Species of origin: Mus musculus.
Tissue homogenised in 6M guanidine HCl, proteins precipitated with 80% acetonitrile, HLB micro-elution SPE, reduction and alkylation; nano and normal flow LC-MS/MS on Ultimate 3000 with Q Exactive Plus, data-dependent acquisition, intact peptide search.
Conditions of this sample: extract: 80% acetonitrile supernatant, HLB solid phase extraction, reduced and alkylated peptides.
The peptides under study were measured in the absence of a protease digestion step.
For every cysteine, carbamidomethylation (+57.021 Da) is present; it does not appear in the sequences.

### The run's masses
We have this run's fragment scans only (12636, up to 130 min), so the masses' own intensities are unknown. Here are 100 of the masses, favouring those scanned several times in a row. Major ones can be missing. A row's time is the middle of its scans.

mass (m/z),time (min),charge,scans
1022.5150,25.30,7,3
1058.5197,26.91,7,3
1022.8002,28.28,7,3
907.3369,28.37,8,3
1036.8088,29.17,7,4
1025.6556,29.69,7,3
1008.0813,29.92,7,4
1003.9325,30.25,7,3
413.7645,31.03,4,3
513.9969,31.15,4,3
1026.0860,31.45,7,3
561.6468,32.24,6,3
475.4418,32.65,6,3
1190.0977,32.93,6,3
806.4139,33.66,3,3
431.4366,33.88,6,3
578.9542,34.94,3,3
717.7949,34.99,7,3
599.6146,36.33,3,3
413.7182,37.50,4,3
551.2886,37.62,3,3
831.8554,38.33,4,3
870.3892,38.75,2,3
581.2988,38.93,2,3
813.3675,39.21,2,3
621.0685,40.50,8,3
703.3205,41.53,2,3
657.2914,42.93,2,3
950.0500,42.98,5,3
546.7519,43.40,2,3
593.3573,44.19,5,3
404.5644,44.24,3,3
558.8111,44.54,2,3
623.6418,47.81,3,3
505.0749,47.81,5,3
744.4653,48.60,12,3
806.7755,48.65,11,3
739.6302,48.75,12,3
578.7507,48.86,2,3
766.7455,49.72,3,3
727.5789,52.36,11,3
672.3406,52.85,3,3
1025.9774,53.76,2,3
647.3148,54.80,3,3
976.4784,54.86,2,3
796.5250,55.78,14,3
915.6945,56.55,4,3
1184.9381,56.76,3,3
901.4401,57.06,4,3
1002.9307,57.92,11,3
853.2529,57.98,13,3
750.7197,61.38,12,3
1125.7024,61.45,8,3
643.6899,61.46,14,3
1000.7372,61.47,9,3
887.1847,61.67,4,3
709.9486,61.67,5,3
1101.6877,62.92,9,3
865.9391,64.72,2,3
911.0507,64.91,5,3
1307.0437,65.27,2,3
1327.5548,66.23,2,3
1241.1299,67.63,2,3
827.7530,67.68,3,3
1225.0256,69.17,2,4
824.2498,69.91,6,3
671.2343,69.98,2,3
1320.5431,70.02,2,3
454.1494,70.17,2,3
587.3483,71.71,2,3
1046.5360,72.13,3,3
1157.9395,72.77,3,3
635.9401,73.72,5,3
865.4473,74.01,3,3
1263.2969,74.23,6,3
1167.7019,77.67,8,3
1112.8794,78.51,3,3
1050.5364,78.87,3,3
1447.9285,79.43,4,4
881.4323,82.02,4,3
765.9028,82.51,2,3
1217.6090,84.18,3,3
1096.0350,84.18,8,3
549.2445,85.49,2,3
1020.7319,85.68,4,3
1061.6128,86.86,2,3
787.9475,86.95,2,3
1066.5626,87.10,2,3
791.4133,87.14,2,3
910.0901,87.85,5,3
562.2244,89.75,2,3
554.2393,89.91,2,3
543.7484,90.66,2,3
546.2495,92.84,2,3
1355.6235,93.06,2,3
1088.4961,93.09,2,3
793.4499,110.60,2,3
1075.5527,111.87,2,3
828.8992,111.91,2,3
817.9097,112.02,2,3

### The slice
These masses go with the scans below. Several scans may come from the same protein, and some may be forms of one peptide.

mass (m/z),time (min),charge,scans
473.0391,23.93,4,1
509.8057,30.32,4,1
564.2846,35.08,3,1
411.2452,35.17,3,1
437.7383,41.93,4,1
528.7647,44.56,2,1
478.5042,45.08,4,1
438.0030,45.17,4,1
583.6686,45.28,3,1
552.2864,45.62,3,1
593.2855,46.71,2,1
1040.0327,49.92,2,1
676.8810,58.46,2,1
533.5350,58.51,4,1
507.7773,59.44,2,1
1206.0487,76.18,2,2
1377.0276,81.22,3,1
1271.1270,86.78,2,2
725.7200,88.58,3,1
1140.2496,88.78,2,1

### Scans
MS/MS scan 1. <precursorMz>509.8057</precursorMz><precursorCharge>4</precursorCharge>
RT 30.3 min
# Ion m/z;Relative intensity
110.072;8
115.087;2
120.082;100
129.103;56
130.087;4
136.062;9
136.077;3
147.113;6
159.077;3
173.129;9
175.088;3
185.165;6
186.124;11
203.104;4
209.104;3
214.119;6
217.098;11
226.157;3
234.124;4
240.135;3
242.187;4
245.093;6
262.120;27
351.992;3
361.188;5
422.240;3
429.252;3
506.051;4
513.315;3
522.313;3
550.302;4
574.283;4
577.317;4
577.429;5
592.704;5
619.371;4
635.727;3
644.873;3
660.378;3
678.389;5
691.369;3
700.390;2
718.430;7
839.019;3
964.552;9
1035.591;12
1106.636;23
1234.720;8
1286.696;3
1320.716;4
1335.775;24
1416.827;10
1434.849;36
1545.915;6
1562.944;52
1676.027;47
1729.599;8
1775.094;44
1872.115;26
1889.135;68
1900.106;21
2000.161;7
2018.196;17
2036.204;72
Fragment annotation:
ion	m/z
F immonium	120.082
y1-H2O	129.103
y1-NH3	130.087
y1	147.113
internal GT	159.077
internal NV-CO	186.124
internal NV	214.119
a2	234.124
internal LK	242.187
b2-NH3	245.093
b2	262.120
b3	361.188
y3	422.240
y4	550.302
y5	678.389
y8	964.552
y9	1035.591
y10	1106.636
y11	1234.720
y12	1335.775
y13-H2O	1416.827
y13	1434.849
y14-NH3	1545.915
y14	1562.944
y15	1676.027
y16	1775.094
y17	1889.135
p	2036.204
Best match: FNVLKVTKAAGTKKQFQK, near certain, 99%

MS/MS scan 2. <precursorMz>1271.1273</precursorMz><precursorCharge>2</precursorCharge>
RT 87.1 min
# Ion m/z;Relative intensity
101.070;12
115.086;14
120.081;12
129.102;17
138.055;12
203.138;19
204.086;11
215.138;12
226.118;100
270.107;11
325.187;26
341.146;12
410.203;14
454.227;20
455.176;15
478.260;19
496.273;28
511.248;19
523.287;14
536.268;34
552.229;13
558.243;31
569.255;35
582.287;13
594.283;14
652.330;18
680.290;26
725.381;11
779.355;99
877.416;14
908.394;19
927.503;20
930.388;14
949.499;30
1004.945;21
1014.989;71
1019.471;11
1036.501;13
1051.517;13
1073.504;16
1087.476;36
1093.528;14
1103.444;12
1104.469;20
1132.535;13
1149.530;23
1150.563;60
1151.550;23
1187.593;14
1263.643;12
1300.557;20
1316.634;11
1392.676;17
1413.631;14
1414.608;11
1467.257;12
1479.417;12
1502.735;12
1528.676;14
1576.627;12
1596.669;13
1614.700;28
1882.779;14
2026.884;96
Fragment annotation: no assignments
Best match: no confident match

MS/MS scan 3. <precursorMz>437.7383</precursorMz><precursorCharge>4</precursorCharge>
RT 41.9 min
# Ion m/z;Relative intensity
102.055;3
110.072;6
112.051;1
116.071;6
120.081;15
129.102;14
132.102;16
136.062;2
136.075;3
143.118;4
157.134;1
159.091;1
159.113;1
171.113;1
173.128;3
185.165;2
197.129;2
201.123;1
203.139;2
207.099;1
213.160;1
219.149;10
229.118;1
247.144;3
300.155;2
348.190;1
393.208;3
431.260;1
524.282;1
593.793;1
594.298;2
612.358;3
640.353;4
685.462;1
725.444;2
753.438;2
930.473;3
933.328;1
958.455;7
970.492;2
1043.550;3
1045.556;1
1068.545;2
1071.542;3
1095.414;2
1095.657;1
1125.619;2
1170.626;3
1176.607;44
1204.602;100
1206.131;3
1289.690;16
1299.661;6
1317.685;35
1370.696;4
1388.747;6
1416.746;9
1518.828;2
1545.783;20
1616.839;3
Fragment annotation:
ion	m/z
E immonium	102.055
H immonium	110.072
F immonium	120.081
y1	132.102
internal LV-CO	185.165
internal VE-CO	201.123
y2	203.139
internal LV	213.160
a2	219.149
internal VE	229.118
b2	247.144
internal VEA	300.155
b10-H2O++	593.793
b10-NH3++	594.298
a5	612.358
b5	640.353
a6	725.444
b6	753.438
b8	970.492
a10	1176.607
b10	1204.602
a11	1289.690
b11-H2O	1299.661
b11	1317.685
b12	1416.746
b13	1545.783
b14	1616.839
Best match: FVKQHLCGPHLVEAL, near certain, 99%

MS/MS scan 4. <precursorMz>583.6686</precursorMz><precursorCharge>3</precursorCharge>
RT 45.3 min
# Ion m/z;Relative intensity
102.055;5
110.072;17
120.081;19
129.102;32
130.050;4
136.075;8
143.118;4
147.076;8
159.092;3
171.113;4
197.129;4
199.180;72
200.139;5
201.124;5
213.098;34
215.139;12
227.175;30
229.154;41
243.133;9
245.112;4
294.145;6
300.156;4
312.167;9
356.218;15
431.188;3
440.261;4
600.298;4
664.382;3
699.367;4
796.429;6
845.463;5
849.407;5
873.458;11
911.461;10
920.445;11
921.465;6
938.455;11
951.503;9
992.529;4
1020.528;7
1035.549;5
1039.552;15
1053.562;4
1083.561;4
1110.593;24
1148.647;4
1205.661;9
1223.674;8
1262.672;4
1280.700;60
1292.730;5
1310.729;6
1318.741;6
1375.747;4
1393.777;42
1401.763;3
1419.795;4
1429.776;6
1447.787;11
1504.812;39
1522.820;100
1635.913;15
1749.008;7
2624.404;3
Fragment annotation:
ion	m/z
E immonium	102.055
H immonium	110.072
internal IG-CO	143.118
internal IG	171.113
a2	199.180
internal AK	200.139
y2	213.098
internal IE-CO	215.139
b2	227.175
internal IE	243.133
internal EIG	300.156
y3	312.167
b3	356.218
y4	440.261
y6-NH3	664.382
y7	796.429
y8	911.461
y9	1039.552
y10	1110.593
y11-H2O	1205.661
y11	1223.674
y12	1280.700
y13	1393.777
y14-H2O	1504.812
y14	1522.820
y15	1635.913
Best match: LIEIGLAKDDQLKVHG, near certain, 99%

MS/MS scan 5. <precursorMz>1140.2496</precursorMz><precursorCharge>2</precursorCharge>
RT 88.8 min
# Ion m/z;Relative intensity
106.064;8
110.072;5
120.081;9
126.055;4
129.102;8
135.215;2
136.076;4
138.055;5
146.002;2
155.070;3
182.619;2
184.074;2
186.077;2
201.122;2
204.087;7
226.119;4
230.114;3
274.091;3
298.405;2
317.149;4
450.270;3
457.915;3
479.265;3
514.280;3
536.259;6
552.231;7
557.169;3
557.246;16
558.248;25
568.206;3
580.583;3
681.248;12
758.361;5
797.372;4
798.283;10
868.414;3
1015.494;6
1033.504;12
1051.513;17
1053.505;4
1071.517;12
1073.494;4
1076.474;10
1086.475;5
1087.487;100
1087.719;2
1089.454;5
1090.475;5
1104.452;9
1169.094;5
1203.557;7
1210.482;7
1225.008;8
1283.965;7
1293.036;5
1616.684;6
Fragment annotation: no assignments
Best match: unknown

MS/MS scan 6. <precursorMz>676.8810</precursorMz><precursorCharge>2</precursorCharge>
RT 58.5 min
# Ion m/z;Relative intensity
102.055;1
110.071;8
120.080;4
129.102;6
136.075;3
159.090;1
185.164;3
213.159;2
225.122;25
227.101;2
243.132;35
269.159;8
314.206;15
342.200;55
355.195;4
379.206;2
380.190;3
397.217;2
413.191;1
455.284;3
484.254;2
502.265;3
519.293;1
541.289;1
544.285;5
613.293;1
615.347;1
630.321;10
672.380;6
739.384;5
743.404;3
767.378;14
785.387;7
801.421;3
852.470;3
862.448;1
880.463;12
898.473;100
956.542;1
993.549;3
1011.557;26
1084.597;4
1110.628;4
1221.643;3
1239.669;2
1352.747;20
Fragment annotation:
ion	m/z
a1	102.055
H immonium	110.071
F immonium	120.080
internal LV-CO	185.164
internal LV	213.159
b2-H2O	225.122
internal PE	227.101
b2	243.132
y2	269.159
a3	314.206
b3	342.200
internal PEK	355.195
y3-H2O	379.206
y3-NH3	380.190
y3	397.217
internal FQH	413.191
b4	455.284
internal PEKF	502.265
internal KFQH	541.289
y4	544.285
internal PEKFQ	630.321
y5	672.380
internal PEKFQH	767.378
y6	801.421
y7-H2O	880.463
y7	898.473
b8	956.542
y8-H2O	993.549
y8	1011.557
b9	1084.597
y9	1110.628
p	1352.747
Best match: (ac)-SLVIPEKFQHI, near certain, 99%

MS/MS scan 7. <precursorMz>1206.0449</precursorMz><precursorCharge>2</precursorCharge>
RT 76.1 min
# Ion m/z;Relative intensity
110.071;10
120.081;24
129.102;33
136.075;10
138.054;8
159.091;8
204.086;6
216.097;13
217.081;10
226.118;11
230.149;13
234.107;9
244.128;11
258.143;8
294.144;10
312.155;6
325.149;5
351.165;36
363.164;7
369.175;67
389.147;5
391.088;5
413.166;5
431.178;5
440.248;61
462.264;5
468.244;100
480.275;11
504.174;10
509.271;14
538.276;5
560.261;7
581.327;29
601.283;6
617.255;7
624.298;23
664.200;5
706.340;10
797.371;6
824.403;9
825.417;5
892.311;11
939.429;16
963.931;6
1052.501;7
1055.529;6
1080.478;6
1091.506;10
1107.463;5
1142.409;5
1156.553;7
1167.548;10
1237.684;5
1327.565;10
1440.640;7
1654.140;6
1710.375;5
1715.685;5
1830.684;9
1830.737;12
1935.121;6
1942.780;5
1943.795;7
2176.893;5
Fragment annotation:
ion	m/z
F immonium	120.081
y2-H2O	216.097
y2-NH3	217.081
y2	234.107
internal DK	244.128
internal VTG	258.143
b3-H2O	294.144
b3	312.155
b4-H2O	351.165
y3-H2O	363.164
b4	369.175
internal DCL	389.147
internal DDC	391.088
internal DIDS	431.178
a5	440.248
b5	468.244
internal LDDC	504.174
y4	509.271
b6	581.327
y5	624.298
y7	824.403
y8	939.429
b19-H2O++	1080.478
y10	1167.548
y11	1327.565
y12	1440.640
y15	1830.737
Best match: (pyro)-QVTGVLDDCLCDIDSIDKFNT, near certain, 99%

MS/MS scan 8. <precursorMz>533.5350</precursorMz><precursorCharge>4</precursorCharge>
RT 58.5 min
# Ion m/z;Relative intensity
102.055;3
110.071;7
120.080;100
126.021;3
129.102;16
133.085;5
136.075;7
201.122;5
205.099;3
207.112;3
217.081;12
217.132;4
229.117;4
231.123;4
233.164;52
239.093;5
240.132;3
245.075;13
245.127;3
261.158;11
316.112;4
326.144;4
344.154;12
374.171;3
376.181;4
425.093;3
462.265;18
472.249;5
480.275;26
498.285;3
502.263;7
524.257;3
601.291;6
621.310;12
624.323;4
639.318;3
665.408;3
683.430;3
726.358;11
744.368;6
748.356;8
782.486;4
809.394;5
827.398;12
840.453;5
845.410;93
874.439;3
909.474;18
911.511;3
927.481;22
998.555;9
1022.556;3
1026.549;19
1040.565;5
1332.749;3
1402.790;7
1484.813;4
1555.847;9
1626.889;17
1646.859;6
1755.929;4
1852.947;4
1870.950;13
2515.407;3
Fragment annotation:
ion	m/z
y1-H2O	102.055
H immonium	110.071
F immonium	120.080
internal LS	201.122
internal DE-CO	217.081
internal PF-CO	217.132
internal LD	229.117
a2	233.164
internal DE	245.075
internal PF	245.127
b2	261.158
internal DEA	316.112
y3-H2O	326.144
y3	344.154
internal PFE	374.171
b3	376.181
y4	472.249
internal PFEK	502.263
y5	601.291
y17+++	624.323
internal PFEKH	639.318
internal PFEKHS	726.358
y6	748.356
y7-H2O	827.398
y7	845.410
b8	874.439
y13	1484.813
y14	1555.847
y15	1626.889
y16	1755.929
y17-H2O	1852.947
y17	1870.950
Best match: FLDEAAARLLSVPFEKHST, near certain, 99%

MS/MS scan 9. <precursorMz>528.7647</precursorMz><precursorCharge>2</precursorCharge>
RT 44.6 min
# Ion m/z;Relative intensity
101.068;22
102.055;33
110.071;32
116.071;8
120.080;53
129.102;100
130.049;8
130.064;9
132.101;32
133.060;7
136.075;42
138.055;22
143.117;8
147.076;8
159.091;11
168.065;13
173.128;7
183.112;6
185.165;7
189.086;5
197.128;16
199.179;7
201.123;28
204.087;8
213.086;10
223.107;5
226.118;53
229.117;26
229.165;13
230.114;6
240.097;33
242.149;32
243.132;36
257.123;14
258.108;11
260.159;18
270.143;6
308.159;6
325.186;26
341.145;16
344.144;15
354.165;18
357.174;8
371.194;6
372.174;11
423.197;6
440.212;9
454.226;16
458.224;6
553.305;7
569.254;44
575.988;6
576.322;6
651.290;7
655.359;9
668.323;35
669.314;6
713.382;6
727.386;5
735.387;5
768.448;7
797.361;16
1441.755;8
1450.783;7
Fragment annotation:
ion	m/z
E immonium	102.055
y1	132.101
a2	201.123
b2	229.117
y2-H2O	242.149
y2-NH3	243.132
y2	260.159
internal PQV	325.186
internal DPQ	341.145
b3	344.144
internal QVE	357.174
y3-H2O	371.194
y3-NH3	372.174
internal DPQV	440.212
internal PQVE	454.226
b5	569.254
b6-NH3	651.290
b6	668.323
y6	713.382
b7	797.361
Best match: VEDPQVEQL, near certain, 99%

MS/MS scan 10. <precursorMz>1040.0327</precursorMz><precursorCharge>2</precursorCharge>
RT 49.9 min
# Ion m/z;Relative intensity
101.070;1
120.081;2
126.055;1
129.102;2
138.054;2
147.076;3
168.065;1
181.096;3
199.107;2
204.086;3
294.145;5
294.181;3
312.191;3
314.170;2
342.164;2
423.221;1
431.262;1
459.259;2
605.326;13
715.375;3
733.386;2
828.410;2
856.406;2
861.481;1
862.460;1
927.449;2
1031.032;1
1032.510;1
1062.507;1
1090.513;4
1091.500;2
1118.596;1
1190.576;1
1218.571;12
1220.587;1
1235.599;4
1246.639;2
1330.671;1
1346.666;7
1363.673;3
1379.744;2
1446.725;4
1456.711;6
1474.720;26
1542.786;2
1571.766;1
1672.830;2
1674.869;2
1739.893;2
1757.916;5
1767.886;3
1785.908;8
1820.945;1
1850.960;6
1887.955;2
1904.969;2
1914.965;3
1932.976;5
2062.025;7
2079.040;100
Fragment annotation:
ion	m/z
Q immonium	101.070
F immonium	120.081
y1	147.076
internal PT-H2O	181.096
internal PT	199.107
y2	294.145
internal PTI-H2O	294.181
internal PTI	312.191
a3	314.170
b3	342.164
internal PTIF	459.259
y5	605.326
y6-H2O	715.375
y6	733.386
b14-NH3++	828.410
b7	856.406
y7	861.481
b8	927.449
p-H2O++	1031.032
b9	1090.513
a10	1190.576
b10	1218.571
b11	1346.666
y11	1379.744
a12	1446.725
b12-H2O	1456.711
b12	1474.720
b13	1571.766
b14	1672.830
a15	1757.916
b15-H2O	1767.886
b15	1785.908
y15	1850.960
a16	1904.969
b16-H2O	1914.965
b16	1932.976
p	2079.040
Best match: (ac)-ADIQTERAYQKQPTIFQ, near certain, 99%

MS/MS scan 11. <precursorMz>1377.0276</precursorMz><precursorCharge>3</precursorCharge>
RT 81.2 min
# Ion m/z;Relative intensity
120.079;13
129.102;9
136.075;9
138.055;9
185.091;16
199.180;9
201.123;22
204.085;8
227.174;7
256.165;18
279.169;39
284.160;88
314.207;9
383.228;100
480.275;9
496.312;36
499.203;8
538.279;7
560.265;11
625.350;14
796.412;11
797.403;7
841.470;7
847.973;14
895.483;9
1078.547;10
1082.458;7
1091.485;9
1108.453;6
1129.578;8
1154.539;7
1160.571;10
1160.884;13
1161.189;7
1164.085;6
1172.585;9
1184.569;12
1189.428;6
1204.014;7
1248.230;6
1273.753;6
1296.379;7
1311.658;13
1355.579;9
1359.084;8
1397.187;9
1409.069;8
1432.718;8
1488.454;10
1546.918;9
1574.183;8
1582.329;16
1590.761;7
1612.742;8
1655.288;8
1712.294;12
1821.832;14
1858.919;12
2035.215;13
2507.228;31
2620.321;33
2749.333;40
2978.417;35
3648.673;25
Fragment annotation: no assignments
Best match: not identified

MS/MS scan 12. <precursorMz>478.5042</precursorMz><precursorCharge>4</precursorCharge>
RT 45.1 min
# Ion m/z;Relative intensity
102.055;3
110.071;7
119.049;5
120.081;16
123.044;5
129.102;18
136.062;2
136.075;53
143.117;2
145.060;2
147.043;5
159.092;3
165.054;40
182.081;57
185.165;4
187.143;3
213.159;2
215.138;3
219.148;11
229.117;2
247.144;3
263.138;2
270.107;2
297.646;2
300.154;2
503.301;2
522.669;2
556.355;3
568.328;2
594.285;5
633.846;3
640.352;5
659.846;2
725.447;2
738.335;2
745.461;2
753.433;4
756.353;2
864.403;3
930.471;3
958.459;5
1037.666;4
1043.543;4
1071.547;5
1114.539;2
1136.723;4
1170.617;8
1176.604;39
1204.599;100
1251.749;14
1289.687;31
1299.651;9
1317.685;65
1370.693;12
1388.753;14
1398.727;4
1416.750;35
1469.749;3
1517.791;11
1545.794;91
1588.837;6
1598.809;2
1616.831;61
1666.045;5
Compared with scan 3, the neutral mass is about 163.06 Da heavier. Shared peaks include that scan's b2, b5, b6, b10, b11, b12, b13 and b14.
Fragment annotation:
ion	m/z
E immonium	102.055
H immonium	110.071
F immonium	120.081
Y immonium	136.075
y1	182.081
internal LV-CO	185.165
internal LV	213.159
a2	219.148
internal VE	229.117
b2	247.144
internal VEA	300.154
b4	503.301
b10-NH3++	594.285
b5	640.352
a6	725.447
b6	753.433
a10	1176.604
b10	1204.599
a11	1289.687
b11	1317.685
a12	1388.753
b12	1416.750
a13	1517.791
b13	1545.794
a14	1588.837
b14-H2O	1598.809
b14	1616.831
Best match: FVKQHLCGPHLVEALY, near certain, 99%

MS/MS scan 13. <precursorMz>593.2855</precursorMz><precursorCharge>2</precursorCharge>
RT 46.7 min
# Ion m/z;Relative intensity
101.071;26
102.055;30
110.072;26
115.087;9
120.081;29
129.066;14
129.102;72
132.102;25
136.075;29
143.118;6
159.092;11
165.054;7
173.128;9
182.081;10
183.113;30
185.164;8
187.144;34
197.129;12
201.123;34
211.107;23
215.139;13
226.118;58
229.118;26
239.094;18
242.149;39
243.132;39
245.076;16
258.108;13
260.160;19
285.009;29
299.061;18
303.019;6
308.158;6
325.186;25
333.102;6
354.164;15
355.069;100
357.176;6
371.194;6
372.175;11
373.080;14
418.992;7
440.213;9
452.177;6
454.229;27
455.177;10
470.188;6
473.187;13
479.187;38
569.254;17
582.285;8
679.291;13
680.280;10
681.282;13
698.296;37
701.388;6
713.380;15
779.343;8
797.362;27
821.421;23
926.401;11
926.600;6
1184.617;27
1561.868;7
Against scan 9, this peptide measures about 129.04 Da heavier. Recurring here: that scan's y1, y2 and y6. Shifted by that mass: that scan's b3 to 473.187 (b4 here), b5 to 698.296 (b6 here), b6 to 797.362 (b7 here), b7 to 926.401 (b8 here).
Fragment annotation:
ion	m/z
Q immonium	101.071
a1	102.055
y1	132.102
a2	201.123
b2-H2O	211.107
b2	229.118
y2-H2O	242.149
y2-NH3	243.132
y2	260.160
internal PQV	325.186
internal QVE	357.176
y3-H2O	371.194
y3-NH3	372.175
internal DPQV	440.213
internal PQVE	454.229
b4-H2O	455.177
internal EDPQ	470.188
b4	473.187
internal PQVEQ	582.285
b6-H2O	680.280
b6	698.296
y6	713.380
b7	797.362
b8	926.401
Best match: EVEDPQVEQL, near certain, 99%

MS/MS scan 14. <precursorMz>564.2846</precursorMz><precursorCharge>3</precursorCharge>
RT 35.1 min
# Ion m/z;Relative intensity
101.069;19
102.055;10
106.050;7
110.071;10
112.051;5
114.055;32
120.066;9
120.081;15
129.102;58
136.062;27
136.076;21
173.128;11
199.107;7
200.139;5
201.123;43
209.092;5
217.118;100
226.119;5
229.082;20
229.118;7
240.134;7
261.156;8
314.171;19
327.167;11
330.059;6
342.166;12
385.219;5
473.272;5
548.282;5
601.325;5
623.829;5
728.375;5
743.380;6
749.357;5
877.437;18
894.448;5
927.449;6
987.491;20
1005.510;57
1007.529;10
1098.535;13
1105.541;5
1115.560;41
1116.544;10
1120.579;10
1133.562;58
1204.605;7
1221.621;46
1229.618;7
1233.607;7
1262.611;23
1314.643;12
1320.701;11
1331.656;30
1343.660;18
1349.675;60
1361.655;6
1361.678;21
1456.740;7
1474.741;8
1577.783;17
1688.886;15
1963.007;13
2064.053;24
Compared with scan 10, the neutral mass is about 388.22 Da lighter. The peaks in common include scan 10's b3, b8 and b12. Shifted by that mass: that scan's y7 to 473.272 (y4 here).
Fragment annotation:
ion	m/z
y1-H2O	102.055
b1	114.055
y1	120.066
Y immonium	136.076
y2-H2O	199.107
internal DI-CO	201.123
y2	217.118
internal QP	226.119
b2	229.082
internal DI	229.118
a3	314.171
y3-H2O	327.167
b3	342.166
internal QKQ	385.219
y4	473.272
internal YQKQ	548.282
y5	601.325
b8	927.449
y9	1120.579
y10-NH3	1204.605
y10	1221.621
y11-H2O	1331.656
y11	1349.675
b12-H2O	1456.740
b12	1474.741
y13	1577.783
Best match: (ac)-ADIQTERAYQKQPT, near certain, 99%

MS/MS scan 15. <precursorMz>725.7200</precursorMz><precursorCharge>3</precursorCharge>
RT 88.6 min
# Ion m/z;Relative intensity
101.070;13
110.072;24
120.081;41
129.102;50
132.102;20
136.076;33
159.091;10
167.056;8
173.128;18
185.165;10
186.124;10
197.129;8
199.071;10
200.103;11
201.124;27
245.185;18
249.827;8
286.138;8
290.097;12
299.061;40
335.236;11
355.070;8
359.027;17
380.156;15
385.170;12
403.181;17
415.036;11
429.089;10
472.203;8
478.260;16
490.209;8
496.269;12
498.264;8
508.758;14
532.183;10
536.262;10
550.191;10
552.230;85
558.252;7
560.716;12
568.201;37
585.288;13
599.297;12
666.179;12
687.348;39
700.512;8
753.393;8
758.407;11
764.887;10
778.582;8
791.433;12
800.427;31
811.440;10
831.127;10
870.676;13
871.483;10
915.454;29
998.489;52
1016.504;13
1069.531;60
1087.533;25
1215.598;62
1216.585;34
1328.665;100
Fragment annotation:
ion	m/z
Q immonium	101.070
H immonium	110.072
y1	132.102
y2	245.185
internal SSD	290.097
b3	380.156
internal LSSD	403.181
b9++	508.758
b11-H2O++	599.297
b6	687.348
b7	800.427
b8	915.454
b9-H2O	998.489
b9	1016.504
b10-H2O	1069.531
b10	1087.533
b11	1215.598
Best match: (ac)-AEHPPLLDTAQILSSDISLL, near certain, 99%

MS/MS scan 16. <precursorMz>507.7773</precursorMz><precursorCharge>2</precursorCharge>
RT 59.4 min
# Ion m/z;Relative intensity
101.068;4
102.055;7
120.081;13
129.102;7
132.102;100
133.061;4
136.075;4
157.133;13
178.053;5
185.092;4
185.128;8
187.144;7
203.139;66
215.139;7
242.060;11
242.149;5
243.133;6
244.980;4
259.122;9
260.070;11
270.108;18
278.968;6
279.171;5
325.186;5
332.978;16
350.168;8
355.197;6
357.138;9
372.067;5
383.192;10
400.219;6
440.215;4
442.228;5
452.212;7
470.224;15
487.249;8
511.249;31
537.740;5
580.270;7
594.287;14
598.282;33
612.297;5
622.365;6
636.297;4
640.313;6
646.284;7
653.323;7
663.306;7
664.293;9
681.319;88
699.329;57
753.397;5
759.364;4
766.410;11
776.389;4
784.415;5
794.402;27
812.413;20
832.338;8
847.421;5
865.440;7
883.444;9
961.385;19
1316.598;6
Fragment annotation:
ion	m/z
y1	132.102
b2	185.092
y2-H2O	185.128
internal TL-CO	187.144
y2	203.139
internal TL	215.139
internal LQ	242.149
internal PGD	270.108
b4	357.138
internal PGDL	383.192
a5	442.228
b5-H2O	452.212
b5	470.224
internal PGDLQ	511.249
b6-H2O	580.270
b6	598.282
internal PGDLQT	612.297
b7-H2O	681.319
b7	699.329
a8	784.415
b8-H2O	794.402
b8	812.413
b9-H2O	865.440
b9	883.444
Best match: SPGDLQTLAL, near certain, 99%

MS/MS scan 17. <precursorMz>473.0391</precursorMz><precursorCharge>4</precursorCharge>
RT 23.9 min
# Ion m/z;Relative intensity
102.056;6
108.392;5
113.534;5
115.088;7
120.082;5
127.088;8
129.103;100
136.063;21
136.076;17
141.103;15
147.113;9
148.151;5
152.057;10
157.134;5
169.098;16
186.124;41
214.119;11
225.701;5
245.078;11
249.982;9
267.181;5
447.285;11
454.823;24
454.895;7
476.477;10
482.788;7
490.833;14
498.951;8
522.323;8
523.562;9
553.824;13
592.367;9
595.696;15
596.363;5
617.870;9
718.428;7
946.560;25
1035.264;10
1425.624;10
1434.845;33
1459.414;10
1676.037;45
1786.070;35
Relative to scan 1, this peptide measures about 147.07 Da lighter. The peaks in common include scan 1's y1, y13 and y15. Shifted by that mass: scan 1's b3 to 214.119 (b2 here).
Fragment annotation:
ion	m/z
F immonium	120.082
y1-H2O	129.103
y1	147.113
a2	186.124
b2	214.119
b13+++	447.285
y8++	482.788
y10++	553.824
y16+++	592.367
y11++	617.870
y8-H2O	946.560
y13	1434.845
y15	1676.037
Best match: NVLKVTKAAGTKKQFQK, near certain, 99%

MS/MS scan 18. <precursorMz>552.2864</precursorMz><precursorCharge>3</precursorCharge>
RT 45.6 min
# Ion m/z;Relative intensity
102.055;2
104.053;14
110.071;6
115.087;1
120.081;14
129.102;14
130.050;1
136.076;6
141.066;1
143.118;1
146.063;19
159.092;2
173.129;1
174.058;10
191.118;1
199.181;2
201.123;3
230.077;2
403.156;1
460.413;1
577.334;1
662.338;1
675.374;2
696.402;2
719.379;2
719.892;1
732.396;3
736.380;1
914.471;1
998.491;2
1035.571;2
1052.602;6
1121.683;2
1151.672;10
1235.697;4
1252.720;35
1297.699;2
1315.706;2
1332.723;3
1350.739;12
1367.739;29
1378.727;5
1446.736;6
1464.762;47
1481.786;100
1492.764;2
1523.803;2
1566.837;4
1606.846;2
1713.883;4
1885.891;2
Fragment annotation:
ion	m/z
M immonium	104.053
F immonium	120.081
a1	146.063
internal TV-CO	173.129
b1	174.058
internal TV	201.123
internal ND	230.077
y11-H2O++	675.374
y12-H2O++	732.396
y8-NH3	1035.571
y8	1052.602
y9	1151.672
y10-NH3	1235.697
y10	1252.720
y11	1367.739
y12-NH3	1464.762
y12	1481.786
Best match: (ac)-MNDTVTIRTRKFM, toss-up, 45%; or (ac)-MNDTVTLRTRKFM, toss-up, 45%

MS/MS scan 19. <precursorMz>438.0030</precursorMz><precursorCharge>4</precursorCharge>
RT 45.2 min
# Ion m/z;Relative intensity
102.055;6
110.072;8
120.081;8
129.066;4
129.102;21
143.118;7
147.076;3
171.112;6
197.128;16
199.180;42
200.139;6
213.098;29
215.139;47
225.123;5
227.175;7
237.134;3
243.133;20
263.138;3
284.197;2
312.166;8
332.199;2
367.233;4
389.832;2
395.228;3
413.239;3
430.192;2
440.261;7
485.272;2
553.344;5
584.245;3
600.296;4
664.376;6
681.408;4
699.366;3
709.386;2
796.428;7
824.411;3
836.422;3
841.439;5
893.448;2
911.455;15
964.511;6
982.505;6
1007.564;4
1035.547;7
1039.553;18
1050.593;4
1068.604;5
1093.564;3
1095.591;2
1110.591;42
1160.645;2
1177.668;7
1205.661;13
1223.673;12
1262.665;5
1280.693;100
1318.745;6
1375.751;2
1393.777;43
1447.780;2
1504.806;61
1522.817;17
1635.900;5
Same neutral mass as scan 4, at another charge and at about the same time. Shared peaks include scan 4's y8, y9, y10, y11, y12, y13, y14 and y15.
Fragment annotation:
ion	m/z
E immonium	102.055
H immonium	110.072
internal IG-CO	143.118
internal IG	171.112
a2	199.180
internal AK	200.139
y2	213.098
internal IE-CO	215.139
internal IE-H2O	225.123
b2	227.175
internal VH	237.134
internal IE	243.133
internal IGL	284.197
y3	312.166
internal IEIG	413.239
internal AKDD	430.192
y4	440.261
internal DQLK	485.272
y5	553.344
y6-NH3	664.376
y6	681.408
y7	796.428
y8-H2O	893.448
y8	911.455
y9	1039.553
y10-NH3	1093.564
y10	1110.591
y11-H2O	1205.661
y11	1223.673
y12	1280.693
y13	1393.777
y14-H2O	1504.806
y14	1522.817
y15	1635.900
Best match: LIEIGLAKDDQLKVHG, near certain, 99%

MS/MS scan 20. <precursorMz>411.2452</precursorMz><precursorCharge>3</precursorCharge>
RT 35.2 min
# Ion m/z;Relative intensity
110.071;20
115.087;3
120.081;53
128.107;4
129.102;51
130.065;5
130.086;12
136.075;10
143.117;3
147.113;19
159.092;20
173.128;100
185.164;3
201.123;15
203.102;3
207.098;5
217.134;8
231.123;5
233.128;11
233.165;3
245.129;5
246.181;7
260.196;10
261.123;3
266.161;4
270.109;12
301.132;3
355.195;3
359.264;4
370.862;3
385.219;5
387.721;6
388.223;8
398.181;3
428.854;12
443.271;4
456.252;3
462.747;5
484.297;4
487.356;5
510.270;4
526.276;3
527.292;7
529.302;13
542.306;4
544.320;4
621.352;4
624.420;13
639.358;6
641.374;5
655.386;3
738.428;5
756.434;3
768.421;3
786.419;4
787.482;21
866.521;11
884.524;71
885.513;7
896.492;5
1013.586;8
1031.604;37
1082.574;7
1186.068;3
Fragment annotation:
ion	m/z
H immonium	110.071
F immonium	120.081
y1-H2O	129.102
y1-NH3	130.086
Y immonium	136.075
y1	147.113
a2	173.128
b2	201.123
internal FP-CO	217.134
internal PY-CO	233.128
internal FP	245.129
y2	246.181
internal PY	261.123
internal HK	266.161
internal YH	301.132
y3	359.264
internal PYH	398.181
y4	487.356
internal PYHK	526.276
internal YHKI	542.306
y5	624.420
internal PYHKI	639.358
internal PYHKIV	738.428
y6	787.482
y7	884.524
y8	1031.604
Best match: SLFPYHKIVK, near certain, 99%

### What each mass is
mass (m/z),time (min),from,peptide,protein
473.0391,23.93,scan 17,NVLKVTKAAGTKKQFQK,Rps11
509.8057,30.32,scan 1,FNVLKVTKAAGTKKQFQK,Rps11
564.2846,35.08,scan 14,(ac)-ADIQTERAYQKQPT,Rps11
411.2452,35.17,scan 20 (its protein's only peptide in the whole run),SLFPYHKIVK,Nrdc (rests on one peptide)
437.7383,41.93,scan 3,FVKQHLCGPHLVEAL,Ins1
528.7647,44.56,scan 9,VEDPQVEQL,Ins1
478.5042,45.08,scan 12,FVKQHLCGPHLVEALY,Ins1
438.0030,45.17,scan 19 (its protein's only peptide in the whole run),LIEIGLAKDDQLKVHG,Eif1 (rests on one peptide)
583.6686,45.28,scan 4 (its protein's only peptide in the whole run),LIEIGLAKDDQLKVHG,Eif1 (rests on one peptide)
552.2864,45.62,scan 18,(ac)-MNDTVTIRTRKFM (I or L uncertain),Rps24
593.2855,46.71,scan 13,EVEDPQVEQL,Ins1
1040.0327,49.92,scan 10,(ac)-ADIQTERAYQKQPTIFQ,Rps11
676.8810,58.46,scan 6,(ac)-SLVIPEKFQHI,Rps18
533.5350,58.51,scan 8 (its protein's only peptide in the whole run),FLDEAAARLLSVPFEKHST,Pgls (rests on one peptide)
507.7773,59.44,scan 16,SPGDLQTLAL,Ins1
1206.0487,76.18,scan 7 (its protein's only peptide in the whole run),(pyro)-QVTGVLDDCLCDIDSIDKFNT,Ero1b (rests on one peptide)
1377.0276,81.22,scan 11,unknown,-
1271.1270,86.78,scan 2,unknown,-
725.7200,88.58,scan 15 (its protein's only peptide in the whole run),(ac)-AEHPPLLDTAQILSSDISLL,Fndc3a (rests on one peptide)
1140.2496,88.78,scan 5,unknown,-

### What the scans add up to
- Scans 1, 10, 14 and 17: 4 peptides of Small ribosomal subunit protein uS17 (Rps11, P62281). These scans cover residues 2-18 and 140-157 of its 158 residues.
- Scans 3, 9, 12, 13 and 16: 5 peptides of Insulin-1 (Ins1, P01325). These scans cover residues 25-40, 57-66 and 71-80 of its 108 residues.